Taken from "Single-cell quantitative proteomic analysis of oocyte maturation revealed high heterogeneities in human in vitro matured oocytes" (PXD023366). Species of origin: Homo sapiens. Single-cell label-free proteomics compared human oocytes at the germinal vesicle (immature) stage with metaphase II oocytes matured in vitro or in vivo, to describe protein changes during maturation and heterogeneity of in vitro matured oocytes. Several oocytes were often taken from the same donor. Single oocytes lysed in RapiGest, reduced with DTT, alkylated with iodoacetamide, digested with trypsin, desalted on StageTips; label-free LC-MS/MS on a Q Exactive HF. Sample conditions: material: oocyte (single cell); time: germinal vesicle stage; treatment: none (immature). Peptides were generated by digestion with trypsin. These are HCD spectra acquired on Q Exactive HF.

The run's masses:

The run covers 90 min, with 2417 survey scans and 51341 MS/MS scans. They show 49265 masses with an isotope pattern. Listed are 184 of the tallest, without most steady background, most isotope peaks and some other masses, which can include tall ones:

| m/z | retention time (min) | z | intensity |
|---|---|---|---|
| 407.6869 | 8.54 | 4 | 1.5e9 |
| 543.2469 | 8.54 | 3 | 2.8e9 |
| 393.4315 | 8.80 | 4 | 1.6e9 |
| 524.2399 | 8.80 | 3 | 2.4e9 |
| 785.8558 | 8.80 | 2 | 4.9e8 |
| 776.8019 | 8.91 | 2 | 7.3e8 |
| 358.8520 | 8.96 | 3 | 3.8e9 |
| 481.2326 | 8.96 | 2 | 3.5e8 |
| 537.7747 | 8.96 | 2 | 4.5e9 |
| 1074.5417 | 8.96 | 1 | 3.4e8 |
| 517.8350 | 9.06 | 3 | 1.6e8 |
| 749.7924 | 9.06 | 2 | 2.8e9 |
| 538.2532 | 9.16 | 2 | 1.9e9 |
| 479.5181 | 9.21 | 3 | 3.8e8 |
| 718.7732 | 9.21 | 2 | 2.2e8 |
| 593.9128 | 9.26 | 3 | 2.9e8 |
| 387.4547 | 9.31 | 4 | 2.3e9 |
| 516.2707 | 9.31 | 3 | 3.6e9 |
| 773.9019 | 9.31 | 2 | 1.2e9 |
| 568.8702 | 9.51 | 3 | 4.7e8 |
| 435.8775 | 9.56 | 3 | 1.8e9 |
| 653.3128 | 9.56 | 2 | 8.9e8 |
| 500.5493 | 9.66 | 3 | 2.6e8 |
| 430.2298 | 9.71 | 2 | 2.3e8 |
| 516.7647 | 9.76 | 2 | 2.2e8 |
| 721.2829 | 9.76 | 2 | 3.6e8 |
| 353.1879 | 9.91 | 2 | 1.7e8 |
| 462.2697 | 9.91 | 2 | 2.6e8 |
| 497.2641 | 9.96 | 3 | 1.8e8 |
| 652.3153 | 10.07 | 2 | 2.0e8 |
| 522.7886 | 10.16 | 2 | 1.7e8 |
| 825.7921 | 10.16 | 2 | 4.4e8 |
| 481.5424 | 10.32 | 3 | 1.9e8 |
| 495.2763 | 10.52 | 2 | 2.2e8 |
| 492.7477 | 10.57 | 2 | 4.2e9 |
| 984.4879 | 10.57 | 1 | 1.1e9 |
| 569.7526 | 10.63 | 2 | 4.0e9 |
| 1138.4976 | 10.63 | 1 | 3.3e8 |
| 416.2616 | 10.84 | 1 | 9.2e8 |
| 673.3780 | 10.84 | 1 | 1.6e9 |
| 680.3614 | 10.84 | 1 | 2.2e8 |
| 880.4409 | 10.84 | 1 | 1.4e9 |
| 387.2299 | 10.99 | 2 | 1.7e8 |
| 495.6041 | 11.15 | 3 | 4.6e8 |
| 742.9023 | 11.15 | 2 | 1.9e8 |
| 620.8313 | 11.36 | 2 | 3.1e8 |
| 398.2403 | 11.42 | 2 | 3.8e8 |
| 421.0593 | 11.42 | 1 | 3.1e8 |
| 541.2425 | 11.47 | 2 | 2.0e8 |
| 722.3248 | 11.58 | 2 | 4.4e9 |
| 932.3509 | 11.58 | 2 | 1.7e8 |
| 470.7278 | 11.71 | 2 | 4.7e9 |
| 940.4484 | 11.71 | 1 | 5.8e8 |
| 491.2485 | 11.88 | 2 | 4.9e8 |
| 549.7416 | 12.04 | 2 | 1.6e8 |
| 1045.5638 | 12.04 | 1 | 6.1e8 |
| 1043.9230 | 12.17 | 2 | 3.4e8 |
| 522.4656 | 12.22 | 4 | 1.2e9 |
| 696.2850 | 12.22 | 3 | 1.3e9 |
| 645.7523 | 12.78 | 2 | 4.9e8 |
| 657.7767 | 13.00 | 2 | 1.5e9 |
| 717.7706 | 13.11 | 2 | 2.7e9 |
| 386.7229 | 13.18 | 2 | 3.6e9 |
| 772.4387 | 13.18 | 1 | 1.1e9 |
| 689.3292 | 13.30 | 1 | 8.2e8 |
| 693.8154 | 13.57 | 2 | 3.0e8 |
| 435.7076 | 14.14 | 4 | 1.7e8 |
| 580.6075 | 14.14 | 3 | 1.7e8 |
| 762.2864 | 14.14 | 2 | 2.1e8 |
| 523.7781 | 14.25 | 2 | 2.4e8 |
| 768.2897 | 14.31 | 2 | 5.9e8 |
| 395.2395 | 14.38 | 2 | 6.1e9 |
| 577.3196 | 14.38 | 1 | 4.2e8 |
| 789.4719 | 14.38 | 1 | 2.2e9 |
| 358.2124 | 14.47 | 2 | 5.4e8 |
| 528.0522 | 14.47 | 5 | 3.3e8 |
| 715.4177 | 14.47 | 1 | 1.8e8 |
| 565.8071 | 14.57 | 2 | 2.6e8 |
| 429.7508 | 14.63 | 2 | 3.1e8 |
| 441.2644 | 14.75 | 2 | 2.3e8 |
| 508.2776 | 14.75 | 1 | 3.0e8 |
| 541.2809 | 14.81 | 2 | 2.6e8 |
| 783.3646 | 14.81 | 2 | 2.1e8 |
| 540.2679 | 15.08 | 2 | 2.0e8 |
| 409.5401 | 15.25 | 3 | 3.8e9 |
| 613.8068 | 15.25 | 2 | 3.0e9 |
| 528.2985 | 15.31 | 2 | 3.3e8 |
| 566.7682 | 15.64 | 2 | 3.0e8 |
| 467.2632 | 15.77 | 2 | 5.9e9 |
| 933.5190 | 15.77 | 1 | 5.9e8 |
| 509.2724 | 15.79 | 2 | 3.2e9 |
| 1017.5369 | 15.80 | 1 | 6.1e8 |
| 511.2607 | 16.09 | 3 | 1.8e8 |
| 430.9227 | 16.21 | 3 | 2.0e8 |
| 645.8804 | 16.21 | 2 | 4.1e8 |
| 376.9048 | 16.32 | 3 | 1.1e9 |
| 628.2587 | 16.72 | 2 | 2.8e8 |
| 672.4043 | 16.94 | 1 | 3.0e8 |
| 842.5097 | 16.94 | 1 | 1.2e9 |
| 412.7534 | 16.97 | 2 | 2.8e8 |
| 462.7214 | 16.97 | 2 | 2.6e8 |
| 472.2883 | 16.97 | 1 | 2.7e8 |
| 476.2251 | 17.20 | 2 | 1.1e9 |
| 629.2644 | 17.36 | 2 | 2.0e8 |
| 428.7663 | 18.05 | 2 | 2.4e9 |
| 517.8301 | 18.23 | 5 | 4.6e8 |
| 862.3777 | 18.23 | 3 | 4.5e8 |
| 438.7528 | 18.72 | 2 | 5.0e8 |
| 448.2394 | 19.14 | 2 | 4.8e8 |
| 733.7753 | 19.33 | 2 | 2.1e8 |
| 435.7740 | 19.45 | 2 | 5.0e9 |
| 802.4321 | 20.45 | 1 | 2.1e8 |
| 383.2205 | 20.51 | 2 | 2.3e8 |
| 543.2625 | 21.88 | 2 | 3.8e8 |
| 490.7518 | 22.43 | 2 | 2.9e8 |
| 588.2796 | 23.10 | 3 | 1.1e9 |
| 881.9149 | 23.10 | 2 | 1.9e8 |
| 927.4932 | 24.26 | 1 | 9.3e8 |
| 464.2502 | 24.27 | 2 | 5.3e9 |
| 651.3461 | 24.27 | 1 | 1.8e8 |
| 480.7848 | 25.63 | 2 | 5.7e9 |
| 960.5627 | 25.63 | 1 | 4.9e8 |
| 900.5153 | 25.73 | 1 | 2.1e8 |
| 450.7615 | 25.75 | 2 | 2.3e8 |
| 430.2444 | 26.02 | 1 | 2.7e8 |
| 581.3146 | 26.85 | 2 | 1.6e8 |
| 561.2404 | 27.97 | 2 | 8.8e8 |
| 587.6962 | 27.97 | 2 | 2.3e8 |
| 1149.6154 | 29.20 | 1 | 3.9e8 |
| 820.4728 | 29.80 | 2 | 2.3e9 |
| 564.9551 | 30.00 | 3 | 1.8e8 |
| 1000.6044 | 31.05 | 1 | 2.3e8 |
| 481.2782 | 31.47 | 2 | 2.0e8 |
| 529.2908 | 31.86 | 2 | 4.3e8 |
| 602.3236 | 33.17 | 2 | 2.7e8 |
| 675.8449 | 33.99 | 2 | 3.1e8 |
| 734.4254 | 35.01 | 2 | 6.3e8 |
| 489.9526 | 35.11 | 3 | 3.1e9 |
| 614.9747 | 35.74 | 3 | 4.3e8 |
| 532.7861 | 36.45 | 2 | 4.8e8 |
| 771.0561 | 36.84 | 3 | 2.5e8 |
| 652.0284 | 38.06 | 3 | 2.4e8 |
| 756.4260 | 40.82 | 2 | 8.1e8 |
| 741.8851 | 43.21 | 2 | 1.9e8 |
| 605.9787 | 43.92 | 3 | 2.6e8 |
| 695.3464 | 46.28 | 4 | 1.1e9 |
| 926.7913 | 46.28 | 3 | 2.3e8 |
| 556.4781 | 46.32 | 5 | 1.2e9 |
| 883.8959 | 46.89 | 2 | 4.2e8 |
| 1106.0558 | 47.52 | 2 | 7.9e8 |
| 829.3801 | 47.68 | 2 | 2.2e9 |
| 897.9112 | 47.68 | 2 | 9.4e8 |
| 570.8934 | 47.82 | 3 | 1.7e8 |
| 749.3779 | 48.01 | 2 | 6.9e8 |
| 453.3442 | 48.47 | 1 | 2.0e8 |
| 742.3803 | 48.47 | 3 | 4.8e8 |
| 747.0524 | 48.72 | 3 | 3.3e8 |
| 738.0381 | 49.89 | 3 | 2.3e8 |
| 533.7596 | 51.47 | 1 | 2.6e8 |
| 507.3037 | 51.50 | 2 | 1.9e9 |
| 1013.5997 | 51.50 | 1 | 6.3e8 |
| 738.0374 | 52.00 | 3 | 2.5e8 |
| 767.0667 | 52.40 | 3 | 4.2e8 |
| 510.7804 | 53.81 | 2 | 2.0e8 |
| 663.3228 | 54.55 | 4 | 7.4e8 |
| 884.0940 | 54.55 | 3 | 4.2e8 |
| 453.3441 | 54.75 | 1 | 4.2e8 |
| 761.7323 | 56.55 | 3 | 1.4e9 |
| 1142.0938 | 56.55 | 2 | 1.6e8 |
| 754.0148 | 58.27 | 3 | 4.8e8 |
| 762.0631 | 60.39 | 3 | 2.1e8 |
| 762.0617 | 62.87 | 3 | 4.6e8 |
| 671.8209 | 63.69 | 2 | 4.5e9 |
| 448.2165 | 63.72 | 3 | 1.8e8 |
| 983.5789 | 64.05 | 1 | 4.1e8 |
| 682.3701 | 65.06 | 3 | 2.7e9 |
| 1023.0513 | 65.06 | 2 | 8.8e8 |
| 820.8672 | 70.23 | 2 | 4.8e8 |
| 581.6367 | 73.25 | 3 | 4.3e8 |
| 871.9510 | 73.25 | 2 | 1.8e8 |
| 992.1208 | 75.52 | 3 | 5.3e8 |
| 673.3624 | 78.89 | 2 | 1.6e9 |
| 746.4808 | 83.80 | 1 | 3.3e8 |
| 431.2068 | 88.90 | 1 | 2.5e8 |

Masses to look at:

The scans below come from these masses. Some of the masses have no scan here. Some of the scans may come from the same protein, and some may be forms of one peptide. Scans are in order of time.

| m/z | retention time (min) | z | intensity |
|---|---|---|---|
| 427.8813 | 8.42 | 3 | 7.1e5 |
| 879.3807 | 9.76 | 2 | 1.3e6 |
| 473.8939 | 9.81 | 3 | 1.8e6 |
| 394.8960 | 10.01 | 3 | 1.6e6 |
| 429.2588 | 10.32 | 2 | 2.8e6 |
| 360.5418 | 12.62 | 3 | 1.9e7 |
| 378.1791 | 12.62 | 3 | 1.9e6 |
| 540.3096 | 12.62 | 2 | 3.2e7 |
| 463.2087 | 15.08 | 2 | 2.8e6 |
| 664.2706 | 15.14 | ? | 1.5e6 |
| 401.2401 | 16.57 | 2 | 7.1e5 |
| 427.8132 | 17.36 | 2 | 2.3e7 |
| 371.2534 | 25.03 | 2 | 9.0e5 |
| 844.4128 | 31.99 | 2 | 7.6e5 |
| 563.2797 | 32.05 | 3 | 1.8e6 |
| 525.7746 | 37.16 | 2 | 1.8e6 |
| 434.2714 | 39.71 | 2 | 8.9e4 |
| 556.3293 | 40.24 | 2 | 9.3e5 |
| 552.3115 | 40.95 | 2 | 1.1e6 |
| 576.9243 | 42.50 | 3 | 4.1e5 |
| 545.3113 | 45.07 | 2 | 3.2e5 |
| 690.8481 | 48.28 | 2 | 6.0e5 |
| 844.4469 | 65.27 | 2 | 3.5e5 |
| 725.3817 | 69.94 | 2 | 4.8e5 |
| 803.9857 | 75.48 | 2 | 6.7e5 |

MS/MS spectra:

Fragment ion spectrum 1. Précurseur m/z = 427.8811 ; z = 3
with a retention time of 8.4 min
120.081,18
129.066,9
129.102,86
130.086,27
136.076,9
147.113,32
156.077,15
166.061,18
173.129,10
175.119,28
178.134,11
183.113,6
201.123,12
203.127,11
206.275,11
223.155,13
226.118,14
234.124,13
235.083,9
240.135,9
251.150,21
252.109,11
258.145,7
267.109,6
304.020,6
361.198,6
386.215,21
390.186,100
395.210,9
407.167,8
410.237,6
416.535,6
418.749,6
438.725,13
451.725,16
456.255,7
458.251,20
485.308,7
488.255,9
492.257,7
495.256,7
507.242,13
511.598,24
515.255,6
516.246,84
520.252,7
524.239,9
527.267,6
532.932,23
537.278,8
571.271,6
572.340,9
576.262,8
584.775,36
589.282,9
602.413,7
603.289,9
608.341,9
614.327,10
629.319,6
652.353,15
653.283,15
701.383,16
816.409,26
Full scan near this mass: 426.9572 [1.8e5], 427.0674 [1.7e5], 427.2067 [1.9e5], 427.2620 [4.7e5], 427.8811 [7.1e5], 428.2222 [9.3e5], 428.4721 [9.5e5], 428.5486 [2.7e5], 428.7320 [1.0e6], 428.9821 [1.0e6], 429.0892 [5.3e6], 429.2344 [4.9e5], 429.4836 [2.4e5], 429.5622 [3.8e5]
Explained peaks: 175.12 (y1); 223.16 (a2); 251.15 (b2); 361.20 (y2); 390.19 (y8^3); 451.73 (y6^2); 458.25 (y3); 507.24 (y7-H2O^2); 516.25 (y7^2); 576.26 (y8-NH3^2); 584.78 (y8^2)
Proposed peptides:
  LHEQC[Carbamidomethyl]RPWR (99%)
Source protein: Folate receptor alpha (FOLR1, P15328)

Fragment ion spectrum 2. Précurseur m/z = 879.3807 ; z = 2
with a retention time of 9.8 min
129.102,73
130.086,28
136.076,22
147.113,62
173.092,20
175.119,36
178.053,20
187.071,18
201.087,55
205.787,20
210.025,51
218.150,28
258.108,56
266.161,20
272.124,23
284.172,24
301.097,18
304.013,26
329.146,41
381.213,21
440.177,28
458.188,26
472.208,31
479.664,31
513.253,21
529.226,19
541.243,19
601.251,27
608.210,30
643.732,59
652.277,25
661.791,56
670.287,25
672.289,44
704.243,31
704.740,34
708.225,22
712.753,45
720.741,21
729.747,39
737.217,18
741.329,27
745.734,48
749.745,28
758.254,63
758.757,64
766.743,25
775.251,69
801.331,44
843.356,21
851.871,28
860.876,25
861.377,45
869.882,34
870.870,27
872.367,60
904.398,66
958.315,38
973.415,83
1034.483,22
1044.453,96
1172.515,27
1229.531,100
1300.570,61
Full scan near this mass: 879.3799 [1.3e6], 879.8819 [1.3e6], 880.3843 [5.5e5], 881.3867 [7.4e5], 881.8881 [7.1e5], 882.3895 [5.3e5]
Explained peaks: 173.09 (a2); 175.12 (y1); 201.09 (b2); 258.11 (internal-EAG); 272.12 (b3); 329.15 (b4); 440.18 (b5-H2O); 458.19 (b5); 472.21 (y3); 529.23 (b6); 601.25 (y4); 672.29 (y5); 801.33 (y6); 870.87 (precursor-NH3^2); 872.37 (y7); 973.42 (y8); 1044.45 (y9); 1172.52 (y10); 1229.53 (y11); 1300.57 (y12)
Proposed peptides:
  AEAGEAGQATAEAEC[Carbamidomethyl]HR (99%)
Source protein: Probable bifunctional dTTP/UTP pyrophosphatase/methyltransferase protein (ASMTL, O95671)

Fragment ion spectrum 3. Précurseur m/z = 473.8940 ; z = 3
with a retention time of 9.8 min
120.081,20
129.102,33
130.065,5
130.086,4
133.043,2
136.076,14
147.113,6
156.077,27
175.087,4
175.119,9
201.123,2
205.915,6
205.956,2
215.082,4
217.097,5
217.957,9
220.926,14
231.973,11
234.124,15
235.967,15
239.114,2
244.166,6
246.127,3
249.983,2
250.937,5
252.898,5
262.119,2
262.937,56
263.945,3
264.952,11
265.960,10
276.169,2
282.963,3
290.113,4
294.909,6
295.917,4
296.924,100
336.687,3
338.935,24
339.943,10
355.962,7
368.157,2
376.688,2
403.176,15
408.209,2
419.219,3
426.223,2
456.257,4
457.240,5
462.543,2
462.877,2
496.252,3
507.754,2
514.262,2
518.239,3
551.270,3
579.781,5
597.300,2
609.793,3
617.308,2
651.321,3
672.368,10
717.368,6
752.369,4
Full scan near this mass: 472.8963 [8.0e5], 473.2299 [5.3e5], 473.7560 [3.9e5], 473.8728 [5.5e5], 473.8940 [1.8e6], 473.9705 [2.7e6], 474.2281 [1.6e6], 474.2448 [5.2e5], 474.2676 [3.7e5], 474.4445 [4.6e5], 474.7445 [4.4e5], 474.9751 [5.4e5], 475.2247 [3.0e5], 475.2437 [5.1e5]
Explained peaks: 120.08 (imm(F)); 136.08 (imm(Y)); 156.08 (y1); 234.12 (a2); 262.12 (b2); 376.69 (y6^2); 426.22 (y7^2); 496.25 (y4-H2O); 507.75 (y8^2); 514.26 (y4); 551.27 (y9^2); 579.78 (y10^2); 651.32 (y5); 752.37 (y6)
Proposed peptides:
  NFGSYVTHETKH (99%)
Source protein: Dynein light chain 1, cytoplasmic (DYNLL1, P63167) (or a close relative)

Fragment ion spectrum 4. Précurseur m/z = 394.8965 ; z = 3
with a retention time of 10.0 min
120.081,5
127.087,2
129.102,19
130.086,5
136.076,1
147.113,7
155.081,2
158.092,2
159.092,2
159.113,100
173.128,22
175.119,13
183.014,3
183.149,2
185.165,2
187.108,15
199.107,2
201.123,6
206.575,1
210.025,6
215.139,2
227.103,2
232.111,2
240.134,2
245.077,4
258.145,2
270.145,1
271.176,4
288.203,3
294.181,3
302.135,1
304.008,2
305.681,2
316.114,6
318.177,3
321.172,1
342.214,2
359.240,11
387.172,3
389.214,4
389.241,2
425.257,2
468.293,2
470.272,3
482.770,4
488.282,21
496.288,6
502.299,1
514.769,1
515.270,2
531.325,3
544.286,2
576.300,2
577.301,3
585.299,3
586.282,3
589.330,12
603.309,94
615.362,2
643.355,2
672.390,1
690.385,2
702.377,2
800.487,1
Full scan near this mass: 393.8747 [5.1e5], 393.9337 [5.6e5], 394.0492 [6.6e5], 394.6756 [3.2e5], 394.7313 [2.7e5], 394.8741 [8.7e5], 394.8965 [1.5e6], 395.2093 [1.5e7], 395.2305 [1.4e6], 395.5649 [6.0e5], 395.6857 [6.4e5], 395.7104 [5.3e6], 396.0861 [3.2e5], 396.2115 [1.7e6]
Explained peaks: 129.10 (a2); 130.09 (y1-NH3); 147.11 (y1); 258.15 (y2-H2O); 389.21 (precursor-NH3^3); 389.24 (y3); 672.39 (y6); 800.49 (y7)
Proposed peptides:
  GVPEKSPVLEK (90%)
Source protein: Ladinin-1 (LAD1, O00515)
Looks chimeric with: SVDEALR [z=2] - 175.12 (y1); 187.11 (b2); 288.20 (y2); 302.14 (b3); 359.24 (y3); 488.28 (y4); 603.31 (y5); 702.38 (y6)

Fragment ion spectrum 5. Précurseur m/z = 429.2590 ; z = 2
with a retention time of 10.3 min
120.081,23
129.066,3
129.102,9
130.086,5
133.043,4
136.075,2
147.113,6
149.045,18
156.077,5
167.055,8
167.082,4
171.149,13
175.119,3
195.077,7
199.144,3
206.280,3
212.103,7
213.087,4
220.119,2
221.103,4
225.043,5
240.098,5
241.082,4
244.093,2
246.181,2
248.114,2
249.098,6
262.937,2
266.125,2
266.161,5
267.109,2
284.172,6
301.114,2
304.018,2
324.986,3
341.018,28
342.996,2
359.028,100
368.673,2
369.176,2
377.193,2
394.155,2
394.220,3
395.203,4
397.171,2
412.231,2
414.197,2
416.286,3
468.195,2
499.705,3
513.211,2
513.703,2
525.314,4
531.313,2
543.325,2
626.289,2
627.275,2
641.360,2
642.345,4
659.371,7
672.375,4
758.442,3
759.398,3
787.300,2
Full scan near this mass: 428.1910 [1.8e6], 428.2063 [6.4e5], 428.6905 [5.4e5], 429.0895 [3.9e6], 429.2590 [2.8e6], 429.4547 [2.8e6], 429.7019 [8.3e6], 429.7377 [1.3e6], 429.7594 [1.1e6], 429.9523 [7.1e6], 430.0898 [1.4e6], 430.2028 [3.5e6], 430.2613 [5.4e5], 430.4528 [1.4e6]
Explained peaks: 129.10 (y1-H2O); 130.09 (y1-NH3); 147.11 (y1); 171.15 (a2); 199.14 (b2); 246.18 (y2); 266.16 (y5^2); 416.29 (y4); 531.31 (y5); 641.36 (y6-H2O); 642.35 (y6-NH3); 659.37 (y6); 758.44 (y7)
Proposed peptides:
  VVQDGIVK (90%)
Source protein: Peroxiredoxin-5, mitochondrial (PRDX5, P30044)

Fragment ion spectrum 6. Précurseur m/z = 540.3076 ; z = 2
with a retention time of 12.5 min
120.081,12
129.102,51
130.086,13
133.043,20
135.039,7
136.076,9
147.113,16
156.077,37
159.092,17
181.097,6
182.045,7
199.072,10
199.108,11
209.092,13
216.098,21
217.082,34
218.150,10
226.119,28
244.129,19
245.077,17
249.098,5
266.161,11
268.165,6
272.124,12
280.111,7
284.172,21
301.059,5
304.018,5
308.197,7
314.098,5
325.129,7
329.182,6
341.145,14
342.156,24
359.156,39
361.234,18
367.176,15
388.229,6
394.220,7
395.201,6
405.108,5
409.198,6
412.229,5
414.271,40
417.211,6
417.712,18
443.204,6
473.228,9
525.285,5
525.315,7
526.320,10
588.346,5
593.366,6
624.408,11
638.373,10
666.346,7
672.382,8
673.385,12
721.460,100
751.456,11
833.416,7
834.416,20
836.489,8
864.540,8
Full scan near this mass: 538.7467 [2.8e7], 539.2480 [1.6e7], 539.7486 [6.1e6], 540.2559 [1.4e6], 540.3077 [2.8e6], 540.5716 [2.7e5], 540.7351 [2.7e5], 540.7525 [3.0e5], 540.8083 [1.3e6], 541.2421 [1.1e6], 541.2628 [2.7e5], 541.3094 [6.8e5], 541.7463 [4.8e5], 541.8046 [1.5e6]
Explained peaks: 129.10 (y1-H2O); 130.09 (y1-NH3); 147.11 (y1); 218.15 (y2); 226.12 (b2-H2O); 244.13 (b2); 268.17 (internal-PVA); 308.20 (internal-PPI); 341.15 (b3-H2O); 359.16 (b3); 361.23 (y7^2); 414.27 (y4); 624.41 (y6); 666.35 (b6); 721.46 (y7); 836.49 (y8)
Proposed peptides:
  DKDPPIPVAK (99%)
Source protein: Protein disulfide-isomerase A4 (PDIA4, P13667)

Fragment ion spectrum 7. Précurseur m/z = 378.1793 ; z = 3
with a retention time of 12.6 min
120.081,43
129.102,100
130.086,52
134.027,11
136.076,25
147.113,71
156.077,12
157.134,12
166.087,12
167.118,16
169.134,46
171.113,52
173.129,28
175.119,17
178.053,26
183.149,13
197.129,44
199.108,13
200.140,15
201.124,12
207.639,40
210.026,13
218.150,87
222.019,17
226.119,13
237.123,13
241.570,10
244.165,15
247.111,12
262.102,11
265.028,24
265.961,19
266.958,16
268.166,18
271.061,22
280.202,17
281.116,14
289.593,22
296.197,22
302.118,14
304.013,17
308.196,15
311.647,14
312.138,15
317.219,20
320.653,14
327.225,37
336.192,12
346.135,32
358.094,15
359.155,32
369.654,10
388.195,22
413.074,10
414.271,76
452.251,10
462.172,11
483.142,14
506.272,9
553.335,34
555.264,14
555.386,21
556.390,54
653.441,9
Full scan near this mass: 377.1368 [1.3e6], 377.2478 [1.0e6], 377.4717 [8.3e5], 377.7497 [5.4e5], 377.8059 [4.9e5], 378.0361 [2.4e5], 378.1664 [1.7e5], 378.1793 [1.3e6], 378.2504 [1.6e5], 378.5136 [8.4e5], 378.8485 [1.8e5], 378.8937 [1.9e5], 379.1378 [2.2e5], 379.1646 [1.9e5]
Explained peaks: 129.10 (y1-H2O); 130.09 (y1-NH3); 147.11 (y1); 200.14 (y2-H2O); 201.12 (y2-NH3); 207.64 (y4^2); 218.15 (y2); 226.12 (b2-H2O); 268.17 (internal-PVA); 308.20 (internal-PPI); 317.22 (y3); 414.27 (y4)
Proposed peptides:
  DKDPPIPVAK + an iron(III) ion in place of three protons (+52.911 Da) (site open) (40%)
Source protein: Protein disulfide-isomerase A4 (PDIA4, P13667), if the peptide is right

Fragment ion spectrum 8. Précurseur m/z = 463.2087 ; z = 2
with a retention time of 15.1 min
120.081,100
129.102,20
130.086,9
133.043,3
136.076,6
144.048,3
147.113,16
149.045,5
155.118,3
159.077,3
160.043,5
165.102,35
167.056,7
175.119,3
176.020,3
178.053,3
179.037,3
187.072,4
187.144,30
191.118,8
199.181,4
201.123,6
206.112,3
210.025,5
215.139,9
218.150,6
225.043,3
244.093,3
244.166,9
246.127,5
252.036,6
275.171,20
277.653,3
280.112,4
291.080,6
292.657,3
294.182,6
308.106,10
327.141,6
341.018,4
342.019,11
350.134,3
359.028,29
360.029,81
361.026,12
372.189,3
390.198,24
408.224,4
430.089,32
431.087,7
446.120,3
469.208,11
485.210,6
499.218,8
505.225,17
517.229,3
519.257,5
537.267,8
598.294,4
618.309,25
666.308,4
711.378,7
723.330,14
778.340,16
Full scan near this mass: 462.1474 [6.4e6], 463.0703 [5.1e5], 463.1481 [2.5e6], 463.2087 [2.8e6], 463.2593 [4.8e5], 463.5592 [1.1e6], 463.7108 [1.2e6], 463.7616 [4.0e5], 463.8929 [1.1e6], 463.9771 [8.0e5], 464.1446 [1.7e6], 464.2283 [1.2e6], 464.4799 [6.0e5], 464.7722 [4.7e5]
Explained peaks: 120.08 (imm(F)); 129.10 (y1-H2O); 130.09 (y1-NH3); 147.11 (y1); 294.18 (y2); 408.22 (y3); 519.26 (y4-H2O); 537.27 (y4); 666.31 (y5); 723.33 (y6)
Proposed peptides:
  MAGEENFK (99%)
Source protein: Solute carrier family 22 member 14 (SLC22A14, Q9Y267)

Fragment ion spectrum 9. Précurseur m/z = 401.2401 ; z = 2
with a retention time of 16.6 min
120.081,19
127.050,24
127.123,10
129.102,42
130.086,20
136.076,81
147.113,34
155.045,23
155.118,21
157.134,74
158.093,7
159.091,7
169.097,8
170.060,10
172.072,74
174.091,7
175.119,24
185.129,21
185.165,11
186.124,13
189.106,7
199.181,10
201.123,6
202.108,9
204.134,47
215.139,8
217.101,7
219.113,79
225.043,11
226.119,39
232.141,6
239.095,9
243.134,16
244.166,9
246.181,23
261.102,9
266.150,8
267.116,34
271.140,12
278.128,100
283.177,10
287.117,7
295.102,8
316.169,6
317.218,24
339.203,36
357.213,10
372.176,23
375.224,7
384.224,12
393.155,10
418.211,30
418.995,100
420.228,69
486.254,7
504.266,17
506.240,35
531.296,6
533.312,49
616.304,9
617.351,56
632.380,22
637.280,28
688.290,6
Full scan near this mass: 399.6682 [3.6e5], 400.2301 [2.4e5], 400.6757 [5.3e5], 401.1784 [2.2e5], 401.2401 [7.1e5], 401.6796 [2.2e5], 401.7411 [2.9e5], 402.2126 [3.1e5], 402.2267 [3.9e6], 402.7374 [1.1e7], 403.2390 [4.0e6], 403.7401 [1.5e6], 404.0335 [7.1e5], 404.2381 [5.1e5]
Explained peaks: 129.10 (y1-H2O); 130.09 (y1-NH3); 147.11 (y1); 157.13 (a2); 185.13 (b2); 246.18 (y2); 357.21 (y3-H2O); 375.22 (y3); 486.25 (y4-H2O); 504.27 (y4); 617.35 (y5)
Proposed peptides:
  ALLEEVK (99%)
Source protein: KIF-binding protein (KIFBP, Q96EK5)

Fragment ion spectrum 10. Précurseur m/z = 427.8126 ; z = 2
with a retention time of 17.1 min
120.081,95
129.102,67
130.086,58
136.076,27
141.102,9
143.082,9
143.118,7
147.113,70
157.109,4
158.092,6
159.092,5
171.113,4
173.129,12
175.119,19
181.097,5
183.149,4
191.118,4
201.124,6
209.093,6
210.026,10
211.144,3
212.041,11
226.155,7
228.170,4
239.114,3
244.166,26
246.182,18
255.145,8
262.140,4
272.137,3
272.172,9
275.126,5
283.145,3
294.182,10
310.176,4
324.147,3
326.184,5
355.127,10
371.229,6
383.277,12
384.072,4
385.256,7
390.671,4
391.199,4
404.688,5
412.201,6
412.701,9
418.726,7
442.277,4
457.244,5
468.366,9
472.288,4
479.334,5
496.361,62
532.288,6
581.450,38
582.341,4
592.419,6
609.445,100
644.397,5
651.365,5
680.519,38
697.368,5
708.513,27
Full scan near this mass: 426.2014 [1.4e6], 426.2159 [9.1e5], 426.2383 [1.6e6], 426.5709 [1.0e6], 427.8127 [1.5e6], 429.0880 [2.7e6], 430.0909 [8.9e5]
Explained peaks: 129.10 (y1-H2O); 130.09 (y1-NH3); 147.11 (y1); 228.17 (y2-H2O); 246.18 (y2); 383.28 (b3); 468.37 (a4); 479.33 (b4-NH3); 496.36 (b4); 581.45 (a5); 592.42 (b5-NH3); 609.45 (b5); 680.52 (a6); 708.51 (b6)
Proposed peptides:
  RIILLVK (65%)
Source protein: 6-phosphogluconate dehydrogenase, decarboxylating (PGD, P52209), if the peptide is right

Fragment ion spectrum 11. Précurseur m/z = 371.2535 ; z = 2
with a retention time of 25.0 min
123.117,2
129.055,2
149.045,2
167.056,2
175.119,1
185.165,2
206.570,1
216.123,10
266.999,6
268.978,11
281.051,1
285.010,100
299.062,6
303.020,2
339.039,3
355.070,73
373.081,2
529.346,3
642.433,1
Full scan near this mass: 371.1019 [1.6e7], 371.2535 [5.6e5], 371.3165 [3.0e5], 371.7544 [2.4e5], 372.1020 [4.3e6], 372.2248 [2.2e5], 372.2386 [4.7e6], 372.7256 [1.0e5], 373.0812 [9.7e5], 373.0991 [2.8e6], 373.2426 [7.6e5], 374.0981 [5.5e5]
Explained peaks: 175.12 (y1); 185.17 (a2); 529.35 (y5); 642.43 (y6)
Proposed peptides:
  VLAGILR (85%)
  VLAGLIR (5%)
These differ only by I and L, which have the same mass.
Source protein: Rotatin (RTTN, Q86VV8) (or a close relative)

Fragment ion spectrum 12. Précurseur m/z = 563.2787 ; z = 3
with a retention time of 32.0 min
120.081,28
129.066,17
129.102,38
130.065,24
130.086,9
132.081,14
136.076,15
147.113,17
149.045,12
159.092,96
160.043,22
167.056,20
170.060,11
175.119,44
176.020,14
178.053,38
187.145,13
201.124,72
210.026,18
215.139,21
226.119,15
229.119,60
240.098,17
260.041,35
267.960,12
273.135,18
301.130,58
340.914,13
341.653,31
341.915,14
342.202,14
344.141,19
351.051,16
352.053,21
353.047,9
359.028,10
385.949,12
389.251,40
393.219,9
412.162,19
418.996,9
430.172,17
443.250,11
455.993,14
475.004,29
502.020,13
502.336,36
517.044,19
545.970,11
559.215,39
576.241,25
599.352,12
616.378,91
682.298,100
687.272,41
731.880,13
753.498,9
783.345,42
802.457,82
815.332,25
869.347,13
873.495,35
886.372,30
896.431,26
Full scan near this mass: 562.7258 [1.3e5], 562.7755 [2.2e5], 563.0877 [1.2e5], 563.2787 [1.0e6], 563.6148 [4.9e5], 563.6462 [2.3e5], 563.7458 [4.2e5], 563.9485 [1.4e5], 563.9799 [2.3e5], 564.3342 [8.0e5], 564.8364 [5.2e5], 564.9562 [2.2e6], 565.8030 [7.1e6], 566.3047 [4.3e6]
Explained peaks: 136.08 (imm(Y)); 159.09 (imm(W)); 175.12 (y1); 187.15 (internal-IT-CO); 215.14 (internal-IT); 273.14 (a2); 301.13 (b2); 344.14 (b5^2); 389.25 (y3); 393.22 (y6-NH3^2); 412.16 (b3-H2O); 430.17 (b3); 502.34 (y4); 559.22 (b4); 599.35 (y5-NH3); 616.38 (y5); 687.27 (b5); 802.46 (y6); 815.33 (b6); 869.35 (b7-NH3); 873.50 (y7); 886.37 (b7)
Proposed peptides:
  HYEEQQAWNITLR (99%)
Source protein: NACHT, LRR and PYD domains-containing protein 4 (NLRP4, Q96MN2)
Looks chimeric with: DLLTPC[Carbamidomethyl]YSR [z=2] - 229.12 (b2); 342.20 (b3); 443.25 (b4); 682.30 (y5); 783.35 (y6); 896.43 (y7)

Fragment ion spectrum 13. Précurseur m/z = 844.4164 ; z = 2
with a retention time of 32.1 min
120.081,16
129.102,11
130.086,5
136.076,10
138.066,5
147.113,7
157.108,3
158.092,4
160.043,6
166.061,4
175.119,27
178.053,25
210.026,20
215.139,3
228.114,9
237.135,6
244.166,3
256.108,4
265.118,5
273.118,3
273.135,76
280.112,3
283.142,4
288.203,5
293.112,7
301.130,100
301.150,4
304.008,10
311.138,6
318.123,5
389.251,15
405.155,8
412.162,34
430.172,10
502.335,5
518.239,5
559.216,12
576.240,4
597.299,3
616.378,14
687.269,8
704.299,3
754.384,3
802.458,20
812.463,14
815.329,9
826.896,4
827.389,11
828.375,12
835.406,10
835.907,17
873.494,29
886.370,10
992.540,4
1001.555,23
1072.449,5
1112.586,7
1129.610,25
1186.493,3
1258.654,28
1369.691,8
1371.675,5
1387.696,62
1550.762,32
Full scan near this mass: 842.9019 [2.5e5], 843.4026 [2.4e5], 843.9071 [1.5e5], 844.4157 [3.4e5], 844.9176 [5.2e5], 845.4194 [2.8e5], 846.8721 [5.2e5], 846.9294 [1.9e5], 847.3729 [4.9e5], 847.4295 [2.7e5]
Same neutral mass as scan 12, at another charge and at about the same time. Shared peaks include scan 12's b6, b7, y1, y3, y4, y5, y6 and y7.
Explained peaks: 136.08 (imm(Y)); 157.11 (y1-H2O); 158.09 (y1-NH3); 175.12 (y1); 215.14 (internal-IT); 265.12 (internal-YE-CO); 273.14 (a2); 288.20 (y2); 293.11 (internal-YE); 301.13 (b2); 389.25 (y3); 412.16 (b3-H2O); 430.17 (b3); 502.34 (y4); 559.22 (b4); 616.38 (y5); 687.27 (b5); 802.46 (y6); 815.33 (b6); 835.41 (precursor-H2O^2); 835.91 (precursor-NH3^2); 873.49 (y7); 886.37 (b7); 1001.56 (y8); 1072.45 (b8); 1112.59 (y9-NH3); 1129.61 (y9); 1186.49 (b9); 1258.65 (y10); 1369.69 (y11-H2O); 1387.70 (y11); 1550.76 (y12)
Proposed peptides:
  HYEEQQAWNITLR (99%)
Source protein: NACHT, LRR and PYD domains-containing protein 4 (NLRP4, Q96MN2)

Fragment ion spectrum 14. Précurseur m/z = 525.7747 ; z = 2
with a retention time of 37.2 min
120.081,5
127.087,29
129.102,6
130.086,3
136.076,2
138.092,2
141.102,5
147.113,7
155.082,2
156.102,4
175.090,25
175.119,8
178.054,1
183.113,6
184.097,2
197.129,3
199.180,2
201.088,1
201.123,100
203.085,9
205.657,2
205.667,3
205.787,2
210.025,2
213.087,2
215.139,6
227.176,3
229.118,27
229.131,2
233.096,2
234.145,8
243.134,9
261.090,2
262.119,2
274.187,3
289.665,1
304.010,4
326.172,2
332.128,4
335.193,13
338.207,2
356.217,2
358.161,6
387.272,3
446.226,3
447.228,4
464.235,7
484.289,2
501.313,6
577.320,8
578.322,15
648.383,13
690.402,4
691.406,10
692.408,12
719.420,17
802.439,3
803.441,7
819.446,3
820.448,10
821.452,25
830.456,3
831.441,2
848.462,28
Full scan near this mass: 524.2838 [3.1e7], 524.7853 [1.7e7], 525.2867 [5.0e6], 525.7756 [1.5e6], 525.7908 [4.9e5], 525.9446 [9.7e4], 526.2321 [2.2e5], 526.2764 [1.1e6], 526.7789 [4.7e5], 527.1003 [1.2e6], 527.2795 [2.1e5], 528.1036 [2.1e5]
Explained peaks: 120.08 (imm(F)); 175.09 (a2); 175.12 (y1); 203.09 (b2); 274.19 (y2); 332.13 (b3); 387.27 (y3); 484.29 (y4-NH3); 501.31 (y4); 648.38 (y5); 719.42 (y6); 830.46 (y7-H2O); 831.44 (y7-NH3); 848.46 (y7)
Proposed peptides:
  AMEAFNLVR (99%)
Source protein: NACHT, LRR and PYD domains-containing protein 4 (NLRP4, Q96MN2)
Looks chimeric with: DLEILETSK [z=2] - 147.11 (y1); 229.12 (b2); 234.15 (y2); 335.19 (y3); 358.16 (b3); 464.24 (y4); 577.32 (y5); 690.40 (y6); 819.45 (y7)

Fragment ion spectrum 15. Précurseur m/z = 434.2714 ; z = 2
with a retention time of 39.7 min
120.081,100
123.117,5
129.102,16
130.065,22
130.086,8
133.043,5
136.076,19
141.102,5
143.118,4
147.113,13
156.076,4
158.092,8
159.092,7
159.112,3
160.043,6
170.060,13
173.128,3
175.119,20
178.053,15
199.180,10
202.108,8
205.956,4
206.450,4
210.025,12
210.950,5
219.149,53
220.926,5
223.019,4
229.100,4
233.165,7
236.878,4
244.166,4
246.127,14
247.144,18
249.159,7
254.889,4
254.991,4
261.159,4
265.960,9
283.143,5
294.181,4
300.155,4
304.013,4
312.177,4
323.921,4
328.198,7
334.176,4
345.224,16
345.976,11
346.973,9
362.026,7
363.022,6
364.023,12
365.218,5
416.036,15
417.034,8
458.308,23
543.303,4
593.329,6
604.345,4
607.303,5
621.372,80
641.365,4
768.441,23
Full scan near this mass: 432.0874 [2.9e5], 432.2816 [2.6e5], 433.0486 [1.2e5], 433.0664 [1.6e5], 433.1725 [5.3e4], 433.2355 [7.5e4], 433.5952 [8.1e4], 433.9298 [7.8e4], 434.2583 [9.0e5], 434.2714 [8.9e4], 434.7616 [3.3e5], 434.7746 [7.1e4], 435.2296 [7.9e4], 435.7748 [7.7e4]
Explained peaks: 120.08 (imm(F)); 129.10 (y1-H2O); 130.09 (y1-NH3); 136.08 (imm(Y)); 147.11 (y1); 199.18 (a2); 641.37 (y5)
Proposed peptides:
  ILFIYAK (80%)
Source protein: TBC1 domain family member 13 (TBC1D13, Q9NVG8), if the peptide is right
Looks chimeric with: VFYIGLR [z=2] - 175.12 (y1); 247.14 (b2); 345.22 (y3); 458.31 (y4); 621.37 (y5); 768.44 (y6)

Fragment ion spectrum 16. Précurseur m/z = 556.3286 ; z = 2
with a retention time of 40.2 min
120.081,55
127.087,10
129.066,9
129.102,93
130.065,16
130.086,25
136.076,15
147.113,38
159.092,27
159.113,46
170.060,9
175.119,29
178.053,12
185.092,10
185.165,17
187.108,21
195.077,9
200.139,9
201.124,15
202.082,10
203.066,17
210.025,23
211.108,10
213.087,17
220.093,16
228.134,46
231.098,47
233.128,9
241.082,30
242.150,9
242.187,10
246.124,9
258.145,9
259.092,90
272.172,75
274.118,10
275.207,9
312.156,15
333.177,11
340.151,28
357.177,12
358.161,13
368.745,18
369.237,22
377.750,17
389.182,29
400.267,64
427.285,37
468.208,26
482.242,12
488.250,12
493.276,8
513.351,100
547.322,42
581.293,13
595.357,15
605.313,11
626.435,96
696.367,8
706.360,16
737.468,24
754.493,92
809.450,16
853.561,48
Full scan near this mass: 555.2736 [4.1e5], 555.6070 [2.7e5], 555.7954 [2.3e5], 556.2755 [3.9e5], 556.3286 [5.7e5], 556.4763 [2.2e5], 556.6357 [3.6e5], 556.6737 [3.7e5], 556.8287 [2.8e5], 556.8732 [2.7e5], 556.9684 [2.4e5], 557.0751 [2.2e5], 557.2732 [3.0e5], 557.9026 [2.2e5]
Explained peaks: 129.10 (y1-H2O); 130.09 (y1-NH3); 147.11 (y1); 241.08 (b2-NH3); 242.19 (y2-H2O); 340.15 (internal-EID-H2O); 358.16 (internal-EID); 468.21 (b4-H2O); 513.35 (y4); 547.32 (precursor-H2O^2); 581.29 (b5-H2O); 626.44 (y5); 696.37 (b6)
Proposed peptides:
  QEIDIPRIK (99%)
Source protein: Signal-transducing adaptor protein 1 (STAP1, Q9ULZ2)

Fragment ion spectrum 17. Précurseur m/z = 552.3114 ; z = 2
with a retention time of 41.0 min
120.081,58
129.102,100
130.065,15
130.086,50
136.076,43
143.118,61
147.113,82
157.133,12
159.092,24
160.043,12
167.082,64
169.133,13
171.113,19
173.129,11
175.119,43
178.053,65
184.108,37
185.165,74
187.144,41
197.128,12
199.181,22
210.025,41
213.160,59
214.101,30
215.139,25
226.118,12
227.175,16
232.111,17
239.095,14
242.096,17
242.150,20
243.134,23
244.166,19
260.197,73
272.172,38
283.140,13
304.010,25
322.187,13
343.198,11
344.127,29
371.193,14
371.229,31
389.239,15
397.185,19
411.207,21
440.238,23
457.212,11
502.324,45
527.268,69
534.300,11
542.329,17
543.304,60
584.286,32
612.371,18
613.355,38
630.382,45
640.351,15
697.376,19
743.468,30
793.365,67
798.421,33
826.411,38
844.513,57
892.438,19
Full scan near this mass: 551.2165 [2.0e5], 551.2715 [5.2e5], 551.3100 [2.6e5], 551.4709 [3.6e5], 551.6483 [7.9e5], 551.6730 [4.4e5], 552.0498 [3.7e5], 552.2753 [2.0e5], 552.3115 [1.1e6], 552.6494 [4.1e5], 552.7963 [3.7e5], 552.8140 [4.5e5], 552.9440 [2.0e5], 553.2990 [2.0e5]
Explained peaks: 129.10 (y1-H2O); 130.09 (y1-NH3); 147.11 (y1); 232.11 (a2); 242.10 (b2-H2O); 260.20 (y2); 343.20 (internal-TLQ); 344.13 (b3-NH3); 371.19 (internal-QLE); 371.23 (y3-H2O); 389.24 (y3); 457.21 (b4-NH3); 502.32 (y4); 543.30 (precursor-H2O^2); 584.29 (b5-H2O); 612.37 (y5-H2O); 613.36 (y5-NH3); 630.38 (y5); 697.38 (b6-H2O); 743.47 (y6); 826.41 (b7-H2O); 844.51 (y7)
Proposed peptides:
  QMTLQLELK (99%)
Source protein: NACHT, LRR and PYD domains-containing protein 4 (NLRP4, Q96MN2)

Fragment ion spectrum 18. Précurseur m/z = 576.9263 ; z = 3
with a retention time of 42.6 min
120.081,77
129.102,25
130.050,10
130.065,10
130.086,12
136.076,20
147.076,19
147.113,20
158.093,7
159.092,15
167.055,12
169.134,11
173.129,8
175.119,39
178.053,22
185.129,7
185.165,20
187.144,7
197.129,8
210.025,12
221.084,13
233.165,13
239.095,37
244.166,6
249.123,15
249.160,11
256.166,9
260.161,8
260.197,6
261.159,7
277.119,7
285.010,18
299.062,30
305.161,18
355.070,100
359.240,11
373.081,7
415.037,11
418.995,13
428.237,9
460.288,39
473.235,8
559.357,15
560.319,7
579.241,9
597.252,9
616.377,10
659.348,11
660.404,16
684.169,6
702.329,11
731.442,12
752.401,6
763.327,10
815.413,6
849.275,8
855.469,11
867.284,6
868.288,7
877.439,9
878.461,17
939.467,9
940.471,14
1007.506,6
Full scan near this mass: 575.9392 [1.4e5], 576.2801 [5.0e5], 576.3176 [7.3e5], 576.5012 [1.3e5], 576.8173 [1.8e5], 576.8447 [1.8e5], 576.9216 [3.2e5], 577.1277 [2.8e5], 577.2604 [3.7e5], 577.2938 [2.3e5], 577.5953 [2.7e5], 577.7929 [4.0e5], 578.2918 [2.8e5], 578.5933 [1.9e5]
Explained peaks: 120.08 (imm(F)); 158.09 (y1-NH3); 175.12 (y1); 359.24 (y3); 460.29 (y4); 559.36 (y5); 660.40 (y6); 731.44 (y7); 849.28 (b7-H2O); 867.28 (b7); 868.29 (b7 M+1)
Proposed peptides:
  FSHEEIAMATVTALR with an iron(III) ion in place of three protons (+52.911 Da); the site is not settled (90%)
Source protein: Fructose-bisphosphate aldolase A (ALDOA, P04075)

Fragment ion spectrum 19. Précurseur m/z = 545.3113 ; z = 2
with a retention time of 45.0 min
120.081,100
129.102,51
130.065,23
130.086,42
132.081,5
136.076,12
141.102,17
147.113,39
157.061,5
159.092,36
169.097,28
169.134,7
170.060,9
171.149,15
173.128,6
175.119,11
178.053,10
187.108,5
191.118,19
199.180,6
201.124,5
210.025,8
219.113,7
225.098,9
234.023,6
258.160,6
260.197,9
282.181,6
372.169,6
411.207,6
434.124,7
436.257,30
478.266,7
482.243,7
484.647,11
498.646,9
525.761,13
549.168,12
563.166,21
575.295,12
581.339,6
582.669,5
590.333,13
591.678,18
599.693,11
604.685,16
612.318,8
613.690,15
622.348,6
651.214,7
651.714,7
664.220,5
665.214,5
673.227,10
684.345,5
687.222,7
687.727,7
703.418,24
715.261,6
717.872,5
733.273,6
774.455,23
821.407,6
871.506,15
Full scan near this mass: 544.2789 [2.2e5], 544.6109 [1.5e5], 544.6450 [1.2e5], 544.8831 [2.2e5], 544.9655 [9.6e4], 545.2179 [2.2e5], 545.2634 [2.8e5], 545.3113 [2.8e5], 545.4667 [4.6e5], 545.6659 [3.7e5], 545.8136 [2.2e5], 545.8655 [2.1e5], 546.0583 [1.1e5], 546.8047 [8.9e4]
Explained peaks: 120.08 (imm(F)); 129.10 (y1-H2O); 130.09 (y1-NH3); 147.11 (y1); 191.12 (a2); 219.11 (b2); 260.20 (y2); 282.18 (internal-PAI); 436.26 (y8^2); 590.33 (y5); 612.32 (internal-PAIMQA); 703.42 (y6); 774.46 (y7); 871.51 (y8)
Proposed peptides:
  FAPAIMQALK (99%)
Source protein: Threonine synthase-like 1 (THNSL1, Q8IYQ7)

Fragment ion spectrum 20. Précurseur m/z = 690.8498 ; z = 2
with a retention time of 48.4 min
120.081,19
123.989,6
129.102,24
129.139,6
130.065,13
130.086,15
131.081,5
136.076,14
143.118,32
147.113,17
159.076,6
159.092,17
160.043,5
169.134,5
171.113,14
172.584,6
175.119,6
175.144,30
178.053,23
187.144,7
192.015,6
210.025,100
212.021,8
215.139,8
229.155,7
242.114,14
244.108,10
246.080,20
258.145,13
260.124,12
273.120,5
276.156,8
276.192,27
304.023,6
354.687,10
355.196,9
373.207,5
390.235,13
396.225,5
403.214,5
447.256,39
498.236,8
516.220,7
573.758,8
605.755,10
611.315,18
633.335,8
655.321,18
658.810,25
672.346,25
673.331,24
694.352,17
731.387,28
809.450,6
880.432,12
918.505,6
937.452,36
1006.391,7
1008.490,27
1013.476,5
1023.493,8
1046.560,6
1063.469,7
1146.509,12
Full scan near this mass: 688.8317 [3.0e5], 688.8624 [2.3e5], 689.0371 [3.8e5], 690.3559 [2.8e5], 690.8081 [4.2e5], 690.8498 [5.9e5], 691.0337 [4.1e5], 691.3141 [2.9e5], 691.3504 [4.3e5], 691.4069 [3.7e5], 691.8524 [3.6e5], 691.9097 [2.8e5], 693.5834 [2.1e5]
Explained peaks: 131.08 (a2); 136.08 (imm(Y)); 159.08 (b2); 159.09 (imm(W)); 175.12 (y1); 242.11 (b3-H2O); 260.12 (b3); 355.20 (b4-H2O); 373.21 (b4); 694.35 (y6); 880.43 (y7); 937.45 (y8); 1008.49 (y9)
Proposed peptides:
  SATLAGWGELYGR (99%)
Source protein: Phosphatidylinositol-3,5-bisphosphate 3-phosphatase MTMR14 (MTMR14, Q8NCE2)

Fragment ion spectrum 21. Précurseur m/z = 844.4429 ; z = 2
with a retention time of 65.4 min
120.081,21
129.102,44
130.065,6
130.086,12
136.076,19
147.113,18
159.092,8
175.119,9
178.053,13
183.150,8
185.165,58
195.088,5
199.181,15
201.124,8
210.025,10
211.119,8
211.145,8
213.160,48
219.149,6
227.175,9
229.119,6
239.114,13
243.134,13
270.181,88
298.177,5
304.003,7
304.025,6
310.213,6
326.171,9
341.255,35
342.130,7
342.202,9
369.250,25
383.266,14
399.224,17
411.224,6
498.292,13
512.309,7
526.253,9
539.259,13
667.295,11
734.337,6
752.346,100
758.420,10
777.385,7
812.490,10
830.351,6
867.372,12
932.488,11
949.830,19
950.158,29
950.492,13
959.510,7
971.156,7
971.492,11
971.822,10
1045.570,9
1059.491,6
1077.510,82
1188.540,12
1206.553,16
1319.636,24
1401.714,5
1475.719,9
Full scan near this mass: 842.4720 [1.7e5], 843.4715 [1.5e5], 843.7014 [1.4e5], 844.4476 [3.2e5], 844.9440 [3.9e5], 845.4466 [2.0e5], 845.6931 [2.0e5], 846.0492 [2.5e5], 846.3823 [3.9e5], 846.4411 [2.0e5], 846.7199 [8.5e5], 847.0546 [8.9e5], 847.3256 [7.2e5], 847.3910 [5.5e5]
Explained peaks: 129.10 (y1-H2O); 130.09 (y1-NH3); 136.08 (imm(Y)); 147.11 (y1); 183.15 (internal-PL-CO); 185.17 (a2); 201.12 (internal-LD-CO); 211.15 (internal-PL); 213.16 (b2); 229.12 (internal-LD); 243.13 (internal-LE); 270.18 (b3); 326.17 (internal-PLD); 341.26 (a4); 342.13 (internal-DPE); 342.20 (internal-VLE); 369.25 (b4); 383.27 (internal-IGVL); 399.22 (internal-GVLE); 411.22 (y3); 526.25 (y4); 539.26 (y9^2); 667.30 (internal-PLDPED); 734.34 (y6-H2O); 752.35 (y6); 867.37 (y7); 1059.49 (y9-H2O); 1077.51 (y9); 1188.54 (y10-H2O); 1206.55 (y10); 1319.64 (y11); 1475.72 (y13)
Proposed peptides:
  VIGVLEPLDPEDYTK (99%)
Source protein: Elongation factor G, mitochondrial (GFM1, Q96RP9)

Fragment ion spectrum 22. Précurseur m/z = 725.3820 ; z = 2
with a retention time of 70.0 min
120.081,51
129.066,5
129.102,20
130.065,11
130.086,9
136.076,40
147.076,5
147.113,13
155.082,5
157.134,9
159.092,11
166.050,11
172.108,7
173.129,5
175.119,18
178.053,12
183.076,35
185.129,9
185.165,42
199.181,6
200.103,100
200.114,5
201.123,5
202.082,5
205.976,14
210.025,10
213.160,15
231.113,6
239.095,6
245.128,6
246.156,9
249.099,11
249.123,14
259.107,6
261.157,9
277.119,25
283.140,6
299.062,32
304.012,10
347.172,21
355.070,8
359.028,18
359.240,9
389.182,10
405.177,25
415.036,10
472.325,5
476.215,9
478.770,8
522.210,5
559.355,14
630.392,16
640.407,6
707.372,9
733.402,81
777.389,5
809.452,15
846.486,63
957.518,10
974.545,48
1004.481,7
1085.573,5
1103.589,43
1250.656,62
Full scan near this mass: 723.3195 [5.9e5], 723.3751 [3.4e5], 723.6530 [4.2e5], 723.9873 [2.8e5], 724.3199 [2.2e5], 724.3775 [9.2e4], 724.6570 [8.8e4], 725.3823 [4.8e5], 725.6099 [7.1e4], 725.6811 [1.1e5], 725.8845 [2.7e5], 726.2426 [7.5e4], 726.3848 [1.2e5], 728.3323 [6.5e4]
Explained peaks: 120.08 (imm(F)); 157.13 (internal-LA-CO); 172.11 (a2); 173.13 (internal-SL-CO); 175.12 (y1); 183.08 (b2-NH3); 185.13 (internal-LA); 200.10 (b2); 201.12 (internal-SL); 246.16 (y2); 249.12 (internal-FE-CO); 259.11 (internal-FE-H2O); 277.12 (internal-FE); 347.17 (b3); 359.24 (y3); 405.18 (internal-QFE); 472.33 (y4); 476.22 (b4); 478.77 (y9-H2O^2); 559.36 (y5); 630.39 (y6); 733.40 (y7); 846.49 (y8); 957.52 (y9-NH3); 974.55 (y9); 1085.57 (y10-H2O); 1103.59 (y10); 1250.66 (y11)
Proposed peptides:
  AQFEQLCASLLAR (99%)
Source protein: Heat shock 70 kDa protein 4L (HSPA4L, O95757)

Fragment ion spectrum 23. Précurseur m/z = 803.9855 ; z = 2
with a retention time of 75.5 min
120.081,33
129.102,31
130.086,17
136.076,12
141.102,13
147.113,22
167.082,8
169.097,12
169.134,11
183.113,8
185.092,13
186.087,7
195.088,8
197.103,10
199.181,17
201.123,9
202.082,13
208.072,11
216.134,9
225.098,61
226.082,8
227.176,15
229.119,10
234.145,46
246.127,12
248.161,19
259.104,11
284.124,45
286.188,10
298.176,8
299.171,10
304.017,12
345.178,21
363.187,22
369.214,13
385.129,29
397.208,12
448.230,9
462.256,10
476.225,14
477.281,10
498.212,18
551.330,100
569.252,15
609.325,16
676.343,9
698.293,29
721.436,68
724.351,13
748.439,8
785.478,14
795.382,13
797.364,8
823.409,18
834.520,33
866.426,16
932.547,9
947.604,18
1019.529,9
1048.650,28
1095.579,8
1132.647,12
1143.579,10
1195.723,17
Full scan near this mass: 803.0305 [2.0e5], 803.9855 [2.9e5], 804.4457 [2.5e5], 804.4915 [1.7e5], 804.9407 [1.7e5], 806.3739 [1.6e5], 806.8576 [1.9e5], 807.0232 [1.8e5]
Explained peaks: 120.08 (imm(F)); 199.18 (a2); 227.18 (b2); 286.19 (y2); 299.17 (internal-LGQ); 551.33 (y5); 721.44 (y7); 834.52 (y8); 947.60 (y9); 1048.65 (y10); 1195.72 (y11)
Proposed peptides:
  LLGQFTLIGIPPAPR[Methyl] (85%)
Source protein: Stress-70 protein, mitochondrial (HSPA9, P38646)

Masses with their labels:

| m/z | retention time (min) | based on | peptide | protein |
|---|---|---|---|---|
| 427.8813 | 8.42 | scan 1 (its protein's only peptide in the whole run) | LHEQC[Carbamidomethyl]RPWR | FOLR1 (rests on one peptide) |
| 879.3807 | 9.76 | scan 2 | AEAGEAGQATAEAEC[Carbamidomethyl]HR | ASMTL |
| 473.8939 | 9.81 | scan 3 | NFGSYVTHETKH | DYNLL1 (or a close relative) |
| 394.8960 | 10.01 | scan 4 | GVPEKSPVLEK | LAD1 |
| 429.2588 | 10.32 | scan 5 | VVQDGIVK | PRDX5 |
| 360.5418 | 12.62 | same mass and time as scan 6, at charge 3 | DKDPPIPVAK | PDIA4 |
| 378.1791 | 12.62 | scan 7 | DKDPPIPVAK and an iron(III) ion in place of three protons (+52.911 Da), position not fixed by the fragments (only a guess) | PDIA4, if the peptide is right |
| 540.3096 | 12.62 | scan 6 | DKDPPIPVAK | PDIA4 |
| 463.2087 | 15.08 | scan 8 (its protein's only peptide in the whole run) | MAGEENFK | SLC22A14 (rests on one peptide) |
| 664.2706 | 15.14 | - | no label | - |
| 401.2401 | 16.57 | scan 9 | ALLEEVK | KIFBP |
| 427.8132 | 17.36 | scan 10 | RIILLVK (uncertain) | PGD, if the peptide is right |
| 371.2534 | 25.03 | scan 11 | VLAGILR | RTTN (or a close relative) |
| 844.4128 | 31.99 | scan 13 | HYEEQQAWNITLR | NLRP4 |
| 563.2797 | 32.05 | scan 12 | HYEEQQAWNITLR | NLRP4 |
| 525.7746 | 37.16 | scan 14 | AMEAFNLVR | NLRP4 |
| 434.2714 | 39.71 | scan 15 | ILFIYAK (uncertain) | TBC1D13, if the peptide is right |
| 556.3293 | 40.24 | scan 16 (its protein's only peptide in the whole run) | QEIDIPRIK | STAP1 (rests on one peptide) |
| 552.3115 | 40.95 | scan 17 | QMTLQLELK | NLRP4 |
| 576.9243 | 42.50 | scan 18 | FSHEEIAMATVTALR and an iron(III) ion in place of three protons (+52.911 Da), position not fixed by the fragments | ALDOA |
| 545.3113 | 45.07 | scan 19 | FAPAIMQALK | THNSL1 |
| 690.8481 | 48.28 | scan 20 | SATLAGWGELYGR | MTMR14 |
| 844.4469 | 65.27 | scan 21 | VIGVLEPLDPEDYTK | GFM1 |
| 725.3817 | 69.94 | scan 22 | AQFEQLCASLLAR | HSPA4L |
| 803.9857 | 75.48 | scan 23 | LLGQFTLIGIPPAPR[Methyl] | HSPA9 |

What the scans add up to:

- Scans 12, 13, 14 and 17: 3 peptides of NACHT, LRR and PYD domains-containing protein 4 (NLRP4, Q96MN2). These scans cover residues 32-40, 62-74 and 321-329 of its 994 residues.